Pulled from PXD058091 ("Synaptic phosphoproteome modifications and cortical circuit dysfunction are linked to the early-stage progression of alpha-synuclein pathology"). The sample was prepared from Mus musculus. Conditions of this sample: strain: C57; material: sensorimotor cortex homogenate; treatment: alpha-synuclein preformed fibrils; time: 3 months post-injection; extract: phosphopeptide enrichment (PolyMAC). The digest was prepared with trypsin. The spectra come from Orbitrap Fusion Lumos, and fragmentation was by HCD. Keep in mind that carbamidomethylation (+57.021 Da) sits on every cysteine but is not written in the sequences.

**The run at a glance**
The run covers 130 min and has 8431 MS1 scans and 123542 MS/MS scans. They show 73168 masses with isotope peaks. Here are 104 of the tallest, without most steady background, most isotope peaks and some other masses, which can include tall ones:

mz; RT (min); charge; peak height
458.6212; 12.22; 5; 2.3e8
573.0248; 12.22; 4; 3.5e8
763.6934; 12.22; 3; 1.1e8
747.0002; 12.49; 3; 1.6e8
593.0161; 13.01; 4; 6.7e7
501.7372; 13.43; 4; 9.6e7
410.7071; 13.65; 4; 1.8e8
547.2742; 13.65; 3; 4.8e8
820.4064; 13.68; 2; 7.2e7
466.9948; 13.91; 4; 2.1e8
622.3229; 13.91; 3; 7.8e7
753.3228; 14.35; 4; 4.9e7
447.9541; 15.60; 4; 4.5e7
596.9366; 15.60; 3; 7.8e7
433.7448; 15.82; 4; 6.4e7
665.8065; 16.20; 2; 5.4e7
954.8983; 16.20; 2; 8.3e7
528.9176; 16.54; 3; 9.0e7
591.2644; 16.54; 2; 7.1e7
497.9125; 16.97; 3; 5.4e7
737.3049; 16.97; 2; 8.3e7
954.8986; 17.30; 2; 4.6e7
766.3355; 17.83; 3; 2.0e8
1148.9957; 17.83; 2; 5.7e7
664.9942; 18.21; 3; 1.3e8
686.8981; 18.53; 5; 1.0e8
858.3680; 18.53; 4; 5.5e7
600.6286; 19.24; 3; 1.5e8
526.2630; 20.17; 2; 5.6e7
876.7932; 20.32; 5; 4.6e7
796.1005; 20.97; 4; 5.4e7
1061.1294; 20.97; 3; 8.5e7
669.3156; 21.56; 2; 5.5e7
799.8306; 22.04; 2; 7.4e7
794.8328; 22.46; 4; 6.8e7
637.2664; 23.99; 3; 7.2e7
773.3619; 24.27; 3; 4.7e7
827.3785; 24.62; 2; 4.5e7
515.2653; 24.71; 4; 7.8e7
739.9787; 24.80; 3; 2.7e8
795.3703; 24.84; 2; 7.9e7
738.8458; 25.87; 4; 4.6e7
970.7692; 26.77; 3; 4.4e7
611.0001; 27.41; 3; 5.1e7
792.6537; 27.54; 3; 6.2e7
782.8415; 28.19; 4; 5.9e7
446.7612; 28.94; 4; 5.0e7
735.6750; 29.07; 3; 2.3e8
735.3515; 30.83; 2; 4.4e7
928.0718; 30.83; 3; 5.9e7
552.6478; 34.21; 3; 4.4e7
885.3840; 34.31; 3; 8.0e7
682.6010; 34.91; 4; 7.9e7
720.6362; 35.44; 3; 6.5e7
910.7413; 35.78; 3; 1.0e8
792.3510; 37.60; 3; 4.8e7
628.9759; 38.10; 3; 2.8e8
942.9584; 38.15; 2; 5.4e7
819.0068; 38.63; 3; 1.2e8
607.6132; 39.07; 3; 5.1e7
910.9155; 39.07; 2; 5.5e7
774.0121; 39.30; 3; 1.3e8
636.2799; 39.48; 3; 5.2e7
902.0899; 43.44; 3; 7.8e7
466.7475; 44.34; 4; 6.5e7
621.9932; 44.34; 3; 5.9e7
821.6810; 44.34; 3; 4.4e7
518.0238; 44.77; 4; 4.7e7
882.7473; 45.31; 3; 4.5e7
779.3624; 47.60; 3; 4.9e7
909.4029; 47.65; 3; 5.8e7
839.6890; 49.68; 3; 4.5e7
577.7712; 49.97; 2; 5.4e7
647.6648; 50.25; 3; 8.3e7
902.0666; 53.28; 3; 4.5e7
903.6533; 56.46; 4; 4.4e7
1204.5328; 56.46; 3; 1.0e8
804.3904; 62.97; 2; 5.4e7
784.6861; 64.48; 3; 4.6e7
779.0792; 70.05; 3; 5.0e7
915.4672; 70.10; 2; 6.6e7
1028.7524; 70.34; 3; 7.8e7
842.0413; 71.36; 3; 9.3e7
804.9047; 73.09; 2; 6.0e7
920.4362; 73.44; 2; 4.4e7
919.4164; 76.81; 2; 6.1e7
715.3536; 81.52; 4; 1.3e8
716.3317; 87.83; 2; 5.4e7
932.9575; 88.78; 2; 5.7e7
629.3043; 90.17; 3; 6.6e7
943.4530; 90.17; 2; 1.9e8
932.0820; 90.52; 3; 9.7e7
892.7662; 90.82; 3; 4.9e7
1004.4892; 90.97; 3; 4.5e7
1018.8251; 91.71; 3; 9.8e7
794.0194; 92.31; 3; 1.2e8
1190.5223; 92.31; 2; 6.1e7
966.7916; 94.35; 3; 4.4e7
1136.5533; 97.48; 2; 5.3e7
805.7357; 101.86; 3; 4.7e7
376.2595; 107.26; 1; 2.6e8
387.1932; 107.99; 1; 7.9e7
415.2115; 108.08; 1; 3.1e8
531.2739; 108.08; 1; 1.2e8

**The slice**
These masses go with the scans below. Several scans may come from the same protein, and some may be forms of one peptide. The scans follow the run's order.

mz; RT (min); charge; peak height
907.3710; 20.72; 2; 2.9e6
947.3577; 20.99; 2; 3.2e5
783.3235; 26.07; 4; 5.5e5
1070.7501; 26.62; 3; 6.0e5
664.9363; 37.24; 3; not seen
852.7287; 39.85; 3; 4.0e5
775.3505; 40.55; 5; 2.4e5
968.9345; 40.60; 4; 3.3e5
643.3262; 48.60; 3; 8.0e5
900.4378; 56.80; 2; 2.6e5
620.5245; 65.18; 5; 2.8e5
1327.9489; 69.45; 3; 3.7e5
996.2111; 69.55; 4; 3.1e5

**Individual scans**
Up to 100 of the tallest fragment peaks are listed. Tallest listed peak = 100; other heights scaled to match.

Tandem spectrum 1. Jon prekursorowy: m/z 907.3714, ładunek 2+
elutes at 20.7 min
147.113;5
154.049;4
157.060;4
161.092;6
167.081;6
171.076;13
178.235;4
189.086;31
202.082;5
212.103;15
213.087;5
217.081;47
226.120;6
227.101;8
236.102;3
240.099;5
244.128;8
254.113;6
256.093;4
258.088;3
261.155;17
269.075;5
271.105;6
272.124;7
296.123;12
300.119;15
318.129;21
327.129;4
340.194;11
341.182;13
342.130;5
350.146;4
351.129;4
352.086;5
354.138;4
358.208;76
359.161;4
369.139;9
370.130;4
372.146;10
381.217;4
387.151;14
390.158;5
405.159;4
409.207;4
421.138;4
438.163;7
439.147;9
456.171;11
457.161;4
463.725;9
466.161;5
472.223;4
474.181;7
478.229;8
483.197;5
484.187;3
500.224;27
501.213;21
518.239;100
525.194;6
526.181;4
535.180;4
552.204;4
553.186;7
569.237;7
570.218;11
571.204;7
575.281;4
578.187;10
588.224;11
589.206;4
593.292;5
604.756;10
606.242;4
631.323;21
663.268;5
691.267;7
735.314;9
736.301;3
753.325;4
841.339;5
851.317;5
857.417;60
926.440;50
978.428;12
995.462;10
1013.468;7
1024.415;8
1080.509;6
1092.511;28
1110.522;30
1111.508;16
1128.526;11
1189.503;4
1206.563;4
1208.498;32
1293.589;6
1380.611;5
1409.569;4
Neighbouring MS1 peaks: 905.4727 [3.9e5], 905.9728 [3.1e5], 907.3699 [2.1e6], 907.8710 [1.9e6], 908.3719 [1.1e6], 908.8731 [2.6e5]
Candidate sequences:
1. SETSSNPSS[Phospho]PEICPNK: 99%
Peak annotations:
518.239 y4
358.208 y3
857.417 y7
926.440 y8-H3PO4
217.081 b2
1208.498 y10
189.086 a2
1110.522 y10-H3PO4
500.224 y4-H2O
631.323 y5
318.129 b3
501.213 y4-NH3
261.155 y2
300.119 b3-H2O
212.103 int. NP
387.151 b4-H2O
341.182 y3-NH3
588.224 b6-H2O
578.187 int. PSS[Phospho]PE
604.756 y10 2+
463.725 y8-H3PO4 2+
244.128 y2-NH3
1024.415 y8
227.101 int. PE
474.181 b5-H2O
1013.468 y9-H3PO4
691.267 int. PSS[Phospho]PEI
390.158 int. TSSN
147.113 y1
202.082 int. SN
405.159 b4
1409.569 y12
589.206 b6-NH3
606.242 b6
258.088 int. CP

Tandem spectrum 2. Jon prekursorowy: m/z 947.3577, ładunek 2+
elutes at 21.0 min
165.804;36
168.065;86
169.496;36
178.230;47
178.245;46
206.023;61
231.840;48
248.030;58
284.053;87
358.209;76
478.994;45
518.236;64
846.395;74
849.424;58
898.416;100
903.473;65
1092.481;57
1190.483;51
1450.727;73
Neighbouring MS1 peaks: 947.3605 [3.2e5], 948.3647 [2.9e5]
Candidate sequences:
1. SETSSNPS[Phospho]S[Phospho]PEICPNK: 50%
Peak annotations:
358.209 y3
518.236 y4
1190.483 y10-H3PO4

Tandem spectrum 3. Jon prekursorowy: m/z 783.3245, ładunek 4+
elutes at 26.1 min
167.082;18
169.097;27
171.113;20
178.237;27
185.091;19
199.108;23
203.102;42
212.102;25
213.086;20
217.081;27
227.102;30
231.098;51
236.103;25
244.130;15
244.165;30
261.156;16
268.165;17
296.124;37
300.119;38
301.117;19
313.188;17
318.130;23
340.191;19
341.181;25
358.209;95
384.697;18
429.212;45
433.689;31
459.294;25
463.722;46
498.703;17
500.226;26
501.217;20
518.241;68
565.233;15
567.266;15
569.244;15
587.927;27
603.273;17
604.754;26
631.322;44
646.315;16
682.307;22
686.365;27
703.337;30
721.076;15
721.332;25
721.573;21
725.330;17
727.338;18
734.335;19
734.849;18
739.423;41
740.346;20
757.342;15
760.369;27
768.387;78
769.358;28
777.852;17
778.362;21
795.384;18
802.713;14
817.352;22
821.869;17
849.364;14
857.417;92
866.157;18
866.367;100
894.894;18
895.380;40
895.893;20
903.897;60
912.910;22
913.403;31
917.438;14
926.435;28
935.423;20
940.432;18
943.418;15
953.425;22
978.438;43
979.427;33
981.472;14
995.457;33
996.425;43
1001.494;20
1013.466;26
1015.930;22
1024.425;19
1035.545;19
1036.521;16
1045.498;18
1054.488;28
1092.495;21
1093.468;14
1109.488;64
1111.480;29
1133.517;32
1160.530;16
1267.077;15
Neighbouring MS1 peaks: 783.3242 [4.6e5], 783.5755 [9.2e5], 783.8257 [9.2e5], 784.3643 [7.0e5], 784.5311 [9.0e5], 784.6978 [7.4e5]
Candidate sequences:
1. TPDGGHSSQEIKSETSS[Phospho]NPSS[Phospho]PEICPNK: 50%
2. TPDGGHSSQEIKSETS[Phospho]SNPSS[Phospho]PEICPNK: 40%
Peak annotations for the first candidate:
358.209 y3
857.417 y7
518.241 y4
1109.488 b11
463.722 y8-H3PO4 2+
429.212 y7 2+
631.322 y5
300.119 int. SET-H2O
296.124 b3-H2O
913.403 b18-H3PO4 2+ 13C
926.435 y8-H3PO4
760.369 y6
604.754 y10 2+
1013.466 y9-H3PO4
500.226 y4-H2O
341.181 y3-NH3
318.130 int. SET
199.108 b2
912.910 b18-H3PO4 2+
501.217 y4-NH3
171.113 a2
1024.425 y8
727.338 b14 2+
498.703 b10 2+
777.852 b15 2+
261.156 y2
565.233 b6
244.130 y2-NH3

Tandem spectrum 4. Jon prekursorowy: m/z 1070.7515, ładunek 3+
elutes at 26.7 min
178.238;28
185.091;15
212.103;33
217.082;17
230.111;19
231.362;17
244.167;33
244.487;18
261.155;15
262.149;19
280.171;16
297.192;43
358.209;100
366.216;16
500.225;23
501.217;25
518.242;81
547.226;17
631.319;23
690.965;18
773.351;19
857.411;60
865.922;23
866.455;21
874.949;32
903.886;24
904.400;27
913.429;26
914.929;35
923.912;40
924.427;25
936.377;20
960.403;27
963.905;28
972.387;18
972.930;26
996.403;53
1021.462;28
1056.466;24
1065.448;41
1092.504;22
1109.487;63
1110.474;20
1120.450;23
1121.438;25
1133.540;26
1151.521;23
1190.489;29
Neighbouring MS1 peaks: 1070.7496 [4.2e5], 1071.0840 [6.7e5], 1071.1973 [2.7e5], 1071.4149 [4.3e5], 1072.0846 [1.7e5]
Candidate sequences:
1. TPDGGHSSQEIKSETSS[Phospho]NPS[Phospho]S[Phospho]PEICPNK: 20%
2. TPDGGHSSQEIKSETS[Phospho]SNPS[Phospho]S[Phospho]PEICPNK: 15%
3. TPDGGHSSQEIKS[Phospho]ETSSNPS[Phospho]S[Phospho]PEICPNK: 10%
4. TPDGGHSSQEIKSETS[Phospho]S[Phospho]NPSS[Phospho]PEICPNK: 10%
Peak annotations for the first candidate:
358.209 y3
518.242 y4
1109.487 b11
857.411 y7
996.403 b10
1190.489 y10-H3PO4
501.217 y4-NH3
631.319 y5
547.226 b6-H2O
261.155 y2

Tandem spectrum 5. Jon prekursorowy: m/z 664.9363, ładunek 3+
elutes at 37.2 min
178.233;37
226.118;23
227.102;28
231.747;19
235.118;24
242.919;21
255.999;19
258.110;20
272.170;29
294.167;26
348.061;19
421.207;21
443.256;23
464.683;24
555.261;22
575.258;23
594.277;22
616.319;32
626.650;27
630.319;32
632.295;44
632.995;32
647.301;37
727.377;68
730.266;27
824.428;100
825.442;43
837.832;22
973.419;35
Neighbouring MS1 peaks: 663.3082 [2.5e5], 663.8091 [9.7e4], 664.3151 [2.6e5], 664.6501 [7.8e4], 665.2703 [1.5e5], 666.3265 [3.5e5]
Candidate sequences:
1. RHS[Phospho]T[Phospho]EGPEDPPPWAEK: 90%
Peak annotations:
824.428 y7
727.377 y6
630.319 y5
730.266 b6-H3PO4
294.167 b2

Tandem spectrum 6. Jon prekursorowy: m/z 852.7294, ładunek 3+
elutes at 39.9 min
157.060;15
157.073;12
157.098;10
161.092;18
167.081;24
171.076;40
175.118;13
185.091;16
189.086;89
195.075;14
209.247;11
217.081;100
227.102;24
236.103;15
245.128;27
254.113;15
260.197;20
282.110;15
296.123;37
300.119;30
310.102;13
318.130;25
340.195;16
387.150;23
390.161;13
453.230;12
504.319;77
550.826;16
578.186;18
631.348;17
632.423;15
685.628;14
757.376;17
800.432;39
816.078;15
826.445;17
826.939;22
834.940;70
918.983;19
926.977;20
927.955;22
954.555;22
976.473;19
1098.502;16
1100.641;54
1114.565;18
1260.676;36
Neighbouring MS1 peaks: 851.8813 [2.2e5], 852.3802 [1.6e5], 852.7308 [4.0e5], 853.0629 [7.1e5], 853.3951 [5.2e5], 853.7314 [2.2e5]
Compared with scan 1, the neutral mass is about 742.44 Da heavier. Recurring here: scan 1's b2 and b3. Shifted by that mass: scan 1's y3 to 1100.641 (y9 here), y4 to 1260.676 (y10 here).
Candidate sequences:
1. SETSSNPSS[Phospho]PEICPNKEKPFIK: 85%
Peak annotations:
217.081 b2
189.086 a2
504.319 y4
834.940 y14-H3PO4 2+
1100.641 y9
800.432 y13 2+
1260.676 y10
300.119 b3-H2O
245.128 int. PF
318.130 b3
167.081 int. PS-H2O
227.102 int. PE
387.150 b4-H2O
260.197 y2
926.977 y16-H3PO4 2+
578.186 int. PSS[Phospho]PE
550.826 y9 2+
185.091 int. PS
340.195 int. PNK
390.161 int. TSSN
157.098 int. PS-CO

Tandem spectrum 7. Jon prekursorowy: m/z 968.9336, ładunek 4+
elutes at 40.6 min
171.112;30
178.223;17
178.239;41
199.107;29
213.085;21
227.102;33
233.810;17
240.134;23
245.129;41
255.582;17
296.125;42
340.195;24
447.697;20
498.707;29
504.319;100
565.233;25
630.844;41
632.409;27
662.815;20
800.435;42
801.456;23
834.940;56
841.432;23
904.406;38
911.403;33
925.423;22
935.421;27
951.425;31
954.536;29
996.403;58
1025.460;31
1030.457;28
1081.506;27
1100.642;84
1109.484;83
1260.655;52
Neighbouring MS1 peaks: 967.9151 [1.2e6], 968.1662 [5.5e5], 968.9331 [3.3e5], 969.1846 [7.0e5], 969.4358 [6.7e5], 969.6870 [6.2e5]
Candidate sequences:
1. TPDGGHSSQEIKSETSS[Phospho]NPSS[Phospho]PEICPNKEKPFIK: 20%
2. TPDGGHSSQEIKSETS[Phospho]SNPSS[Phospho]PEICPNKEKPFIK: 20%
3. TPDGGHSSQEIKSETSSNPS[Phospho]S[Phospho]PEICPNKEKPFIK: 15%
4. TPDGGHSSQEIKS[Phospho]ETSSNPSS[Phospho]PEICPNKEKPFIK: 10%
Peak annotations for the first candidate:
504.319 y4
1100.642 y9
1109.484 b11
996.403 b10
834.940 y14-H3PO4 2+
1260.655 y10
800.435 y13 2+
296.125 b3-H2O
245.129 int. PF
630.844 y10 2+
227.102 int. PE
171.112 a2
199.107 b2
498.707 b10 2+
632.409 y5
565.233 b6
213.085 int. PD
662.815 b13 2+

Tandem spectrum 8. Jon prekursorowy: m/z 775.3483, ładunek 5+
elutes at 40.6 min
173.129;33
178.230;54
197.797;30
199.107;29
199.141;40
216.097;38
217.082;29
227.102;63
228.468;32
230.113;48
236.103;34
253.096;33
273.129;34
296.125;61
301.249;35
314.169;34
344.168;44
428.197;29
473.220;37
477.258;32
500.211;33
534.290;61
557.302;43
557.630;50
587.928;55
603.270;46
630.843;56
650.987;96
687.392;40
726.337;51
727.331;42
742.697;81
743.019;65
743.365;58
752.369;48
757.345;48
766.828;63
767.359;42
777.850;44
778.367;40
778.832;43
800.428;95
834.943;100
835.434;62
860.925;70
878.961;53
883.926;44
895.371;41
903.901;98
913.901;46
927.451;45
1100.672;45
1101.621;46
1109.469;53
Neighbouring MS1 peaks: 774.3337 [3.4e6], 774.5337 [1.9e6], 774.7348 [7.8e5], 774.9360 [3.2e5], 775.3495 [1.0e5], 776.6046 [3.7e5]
Candidate sequences:
1. TPDGGHSSQEIKSETSS[Phospho]NPSS[Phospho]PEICPNKEKPFIK: 25%
2. TPDGGHSSQEIKSETSSNPS[Phospho]S[Phospho]PEICPNKEKPFIK: 25%
3. TPDGGHSSQEIKSETS[Phospho]SNPSS[Phospho]PEICPNKEKPFIK: 15%
4. TPDGGHSSQEIKSET[Phospho]SSNPSS[Phospho]PEICPNKEKPFIK: 5%
Peak annotations for the first candidate:
834.943 y14-H3PO4 2+
650.987 y16 3+
800.428 y13 2+
296.125 b3-H2O
630.843 y10 2+
1109.469 b11
927.451 y15 2+
883.926 y14 2+
777.850 b15 2+
727.331 b14 2+
687.392 y11 2+
199.107 b2

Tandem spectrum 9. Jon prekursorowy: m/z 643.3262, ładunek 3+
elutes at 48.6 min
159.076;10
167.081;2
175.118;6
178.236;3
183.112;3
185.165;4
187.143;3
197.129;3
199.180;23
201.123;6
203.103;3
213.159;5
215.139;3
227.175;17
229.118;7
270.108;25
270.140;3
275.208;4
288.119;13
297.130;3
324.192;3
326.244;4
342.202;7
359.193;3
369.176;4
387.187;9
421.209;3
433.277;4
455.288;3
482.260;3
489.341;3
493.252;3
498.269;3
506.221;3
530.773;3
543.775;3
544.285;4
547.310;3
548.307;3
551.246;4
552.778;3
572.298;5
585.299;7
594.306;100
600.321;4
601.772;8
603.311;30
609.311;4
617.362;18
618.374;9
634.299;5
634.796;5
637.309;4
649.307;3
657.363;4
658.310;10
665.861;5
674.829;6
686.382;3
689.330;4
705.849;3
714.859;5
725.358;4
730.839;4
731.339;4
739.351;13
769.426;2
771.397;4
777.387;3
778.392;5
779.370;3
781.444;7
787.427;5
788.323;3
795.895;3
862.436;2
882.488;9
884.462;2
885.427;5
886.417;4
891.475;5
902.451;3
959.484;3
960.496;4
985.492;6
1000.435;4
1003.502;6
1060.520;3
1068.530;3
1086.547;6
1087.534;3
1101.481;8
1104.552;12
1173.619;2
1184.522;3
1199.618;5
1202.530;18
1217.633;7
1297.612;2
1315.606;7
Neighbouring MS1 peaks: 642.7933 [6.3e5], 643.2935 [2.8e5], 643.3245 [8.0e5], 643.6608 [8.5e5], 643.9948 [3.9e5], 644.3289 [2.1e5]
Candidate sequences:
1. GTEVIIITTDTS[Phospho]PSGTKK: 90%
2. GTEVIIITTDT[Phospho]SPSGTKK: 5%
Peak annotations for the first candidate:
270.108 b3-H2O
617.362 y6
1202.530 y11
288.119 b3
1104.552 y11-H3PO4
658.310 y12 2+
159.076 b2
387.187 b4
601.772 y11 2+
1101.481 y10
342.202 int. EVI
1217.633 y12-H3PO4
1315.606 y12
1003.502 y10-H3PO4
714.859 y13 2+
665.861 y13-H3PO4 2+
787.427 y8-H3PO4
771.397 y14 2+
275.208 y2
433.277 y4
369.176 b4-H2O
326.244 int. VII
1000.435 y9
551.246 y10 2+
1184.522 y11-H2O
902.451 y9-H3PO4
482.260 b5-H2O
359.193 a4
686.382 y7-H3PO4
455.288 int. EVII
552.778 y11-H3PO4 2+
649.307 y12-H2O 2+
705.849 y13-H2O 2+
324.192 int. EVI-H2O
1297.612 y12-H2O

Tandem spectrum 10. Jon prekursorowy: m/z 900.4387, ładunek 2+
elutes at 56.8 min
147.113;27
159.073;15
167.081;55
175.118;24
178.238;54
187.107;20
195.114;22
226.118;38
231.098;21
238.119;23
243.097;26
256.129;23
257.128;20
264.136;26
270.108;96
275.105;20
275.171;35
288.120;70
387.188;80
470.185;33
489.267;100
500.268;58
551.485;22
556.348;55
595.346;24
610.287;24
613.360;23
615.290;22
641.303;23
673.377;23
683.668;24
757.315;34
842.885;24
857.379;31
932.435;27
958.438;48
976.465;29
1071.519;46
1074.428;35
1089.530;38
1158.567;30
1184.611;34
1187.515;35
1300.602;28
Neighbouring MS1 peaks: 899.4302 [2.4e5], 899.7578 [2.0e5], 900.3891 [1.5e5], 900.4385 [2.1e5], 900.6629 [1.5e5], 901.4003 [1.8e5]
Compared with scan 9, this peptide measures about 128.09 Da lighter. The peaks in common include that scan's b3 and b4. Moved by the same mass: scan 9's y2 to 147.113 (y1 here), y6 to 489.267 (y5 here), y11 to 1074.428 (y10 here), y12 to 1187.515 (y11 here).
Candidate sequences:
1. GTEVIIITTDTS[Phospho]PSGTK: 80%
2. GTEVIIITTDT[Phospho]SPSGTK: 15%
Peak annotations for the first candidate:
489.267 y5
270.108 b3-H2O
387.188 b4
288.120 b3
500.268 b5
1089.530 y11-H3PO4
1187.515 y11
1074.428 y10
757.315 y7
976.465 y10-H3PO4
1300.602 y12
147.113 y1
595.346 b6-H2O
613.360 b6
231.098 int. TE

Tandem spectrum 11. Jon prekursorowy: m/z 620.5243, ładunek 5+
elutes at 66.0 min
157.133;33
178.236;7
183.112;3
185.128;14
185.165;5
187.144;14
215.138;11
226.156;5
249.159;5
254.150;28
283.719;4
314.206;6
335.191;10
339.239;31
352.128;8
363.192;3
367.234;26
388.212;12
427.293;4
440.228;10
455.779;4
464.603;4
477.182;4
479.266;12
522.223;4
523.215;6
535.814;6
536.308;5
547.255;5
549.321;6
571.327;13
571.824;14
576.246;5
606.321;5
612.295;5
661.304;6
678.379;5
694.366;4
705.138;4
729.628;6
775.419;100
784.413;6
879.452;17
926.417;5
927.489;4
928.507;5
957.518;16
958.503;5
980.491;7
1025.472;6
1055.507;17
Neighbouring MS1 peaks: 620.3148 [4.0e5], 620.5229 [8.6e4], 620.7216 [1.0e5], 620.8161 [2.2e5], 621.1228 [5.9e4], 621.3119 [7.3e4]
Candidate sequences:
1. ALSDHHVYLEGTLLKPNMVTPGHACPIK: 60%
Peak annotations:
157.133 a2
339.239 y3-H2O
254.150 b3-H2O
879.452 y8
185.128 b2
187.144 int. TL-CO
215.138 int. TL
440.228 y8 2+
980.491 y9
661.304 b6
226.156 int. KP
477.182 int. SDHH
363.192 y6 2+

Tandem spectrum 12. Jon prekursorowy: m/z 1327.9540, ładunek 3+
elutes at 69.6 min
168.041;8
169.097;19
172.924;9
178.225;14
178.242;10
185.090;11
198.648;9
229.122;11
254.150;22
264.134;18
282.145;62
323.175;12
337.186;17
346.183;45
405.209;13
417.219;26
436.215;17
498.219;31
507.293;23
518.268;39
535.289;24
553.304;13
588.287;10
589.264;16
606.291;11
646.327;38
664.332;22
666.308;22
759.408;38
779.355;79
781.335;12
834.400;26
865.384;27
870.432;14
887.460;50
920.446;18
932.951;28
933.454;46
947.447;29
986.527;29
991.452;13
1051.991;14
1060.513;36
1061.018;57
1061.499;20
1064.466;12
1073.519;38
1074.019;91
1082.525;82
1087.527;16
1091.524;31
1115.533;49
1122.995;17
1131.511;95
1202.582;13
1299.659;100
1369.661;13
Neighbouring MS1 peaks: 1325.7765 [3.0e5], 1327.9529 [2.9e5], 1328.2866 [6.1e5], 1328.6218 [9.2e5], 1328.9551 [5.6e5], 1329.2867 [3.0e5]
Candidate sequences:
1. QYLNSPPSPGVEDPAPAPPSPGVCTS[Phospho]PSEVQLQTAGGGR: 60%
2. QYLNSPPSPGVEDPAPAPPS[Phospho]PGVCTSPSEVQLQTAGGGR: 15%
3. QYLNSPPSPGVEDPAPAPPSPGVCT[Phospho]SPSEVQLQTAGGGR: 10%
Peak annotations for the first candidate:
1299.659 y13
1131.511 y22 2+
1082.525 y22-H3PO4 2+
282.145 int. SPP
887.460 y9
346.183 y4
518.268 y6
646.327 y7
759.408 y8
498.219 int. PGVED
986.527 y10
417.219 y5
535.289 int. PPSPGV
254.150 int. PGV
264.134 a2
337.186 int. PAPA
436.215 int. PPSPG
1122.995 y22-NH3 2+
589.264 b5-NH3
870.432 y9-NH3
405.209 b3
606.291 b5
588.287 b5-H2O

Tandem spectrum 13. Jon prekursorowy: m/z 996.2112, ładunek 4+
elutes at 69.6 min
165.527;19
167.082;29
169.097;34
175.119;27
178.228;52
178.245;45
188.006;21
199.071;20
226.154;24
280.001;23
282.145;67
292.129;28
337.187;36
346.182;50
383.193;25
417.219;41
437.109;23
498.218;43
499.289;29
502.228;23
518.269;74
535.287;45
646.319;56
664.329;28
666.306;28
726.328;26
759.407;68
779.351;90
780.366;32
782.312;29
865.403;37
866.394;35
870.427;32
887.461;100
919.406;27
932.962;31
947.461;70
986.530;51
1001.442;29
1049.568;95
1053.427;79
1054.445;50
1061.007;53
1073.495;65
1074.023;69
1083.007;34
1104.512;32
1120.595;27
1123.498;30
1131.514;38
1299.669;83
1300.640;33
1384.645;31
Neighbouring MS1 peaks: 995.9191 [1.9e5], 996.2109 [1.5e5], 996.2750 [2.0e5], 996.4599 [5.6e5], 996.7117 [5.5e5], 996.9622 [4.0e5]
Candidate sequences:
1. QYLNSPPSPGVEDPAPAPPS[Phospho]PGVCTSPSEVQLQTAGGGR: 45%
2. QYLNSPPSPGVEDPAPAPPSPGVCTS[Phospho]PSEVQLQTAGGGR: 30%
3. QYLNS[Phospho]PPSPGVEDPAPAPPSPGVCTSPSEVQLQTAGGGR: 5%
Peak annotations for the first candidate:
887.461 y9
1299.669 y13
518.269 y6
759.407 y8
282.145 int. SPP
646.319 y7
986.530 y10
346.182 y4
535.287 int. PPSPGV
498.218 int. PGVED
417.219 y5
1131.514 y22 2+
865.403 y17-NH3 2+
337.187 int. PAPA
1083.007 y21 2+
870.427 y9-NH3
1384.645 b13
292.129 b2
175.119 y1
383.193 int. PGVE
502.228 b4-NH3

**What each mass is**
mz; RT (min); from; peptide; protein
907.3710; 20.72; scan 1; SETSSNPSS[Phospho]PEICPNK; Rap1gap2
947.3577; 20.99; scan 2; SETSSNPS[Phospho]S[Phospho]PEICPNK (only a guess); Rap1gap2, if the peptide is right
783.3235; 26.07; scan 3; TPDGGHSSQEIKSETSS[Phospho]NPSS[Phospho]PEICPNK (site uncertain); Rap1gap2
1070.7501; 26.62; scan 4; TPDGGHSSQEIKSETSS[Phospho]NPS[Phospho]S[Phospho]PEICPNK (only a guess); Rap1gap2, if the peptide is right
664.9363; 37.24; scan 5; RHS[Phospho]T[Phospho]EGPEDPPPWAEK; Ankrd34a
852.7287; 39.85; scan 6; SETSSNPSS[Phospho]PEICPNKEKPFIK; Rap1gap2
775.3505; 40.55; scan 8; TPDGGHSSQEIKSETSS[Phospho]NPSS[Phospho]PEICPNKEKPFIK (only a guess); Rap1gap2, if the peptide is right
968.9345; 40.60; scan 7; TPDGGHSSQEIKSETSS[Phospho]NPSS[Phospho]PEICPNKEKPFIK (only a guess); Rap1gap2, if the peptide is right
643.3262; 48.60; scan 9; GTEVIIITTDTS[Phospho]PSGTKK (site uncertain); Ankrd34a
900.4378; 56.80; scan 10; GTEVIIITTDTS[Phospho]PSGTK (site uncertain); Ankrd34a
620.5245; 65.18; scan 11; ALSDHHVYLEGTLLKPNMVTPGHACPIK (uncertain); Aldoc, if the peptide is right
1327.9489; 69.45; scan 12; QYLNSPPSPGVEDPAPAPPSPGVCTS[Phospho]PSEVQLQTAGGGR (site uncertain); Ankrd34a
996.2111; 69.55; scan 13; QYLNSPPSPGVEDPAPAPPS[Phospho]PGVCTSPSEVQLQTAGGGR (only a guess); Ankrd34a, if the peptide is right

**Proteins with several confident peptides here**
- Scans 1, 3 and 6: 3 peptides of Rap1 GTPase-activating protein 2 (Rap1gap2, Q5SVL6). These scans cover residues 574-607 of its 712 residues. Scans 2, 4, 7 and 8 may belong here too.
- Scans 5, 9, 10 and 12: 4 peptides of Ankyrin repeat domain 34A (Ankrd34a, B2RW11). These scans cover residues 138-155, 158-196 and 288-303 of its 495 residues. Scan 13 may belong here too.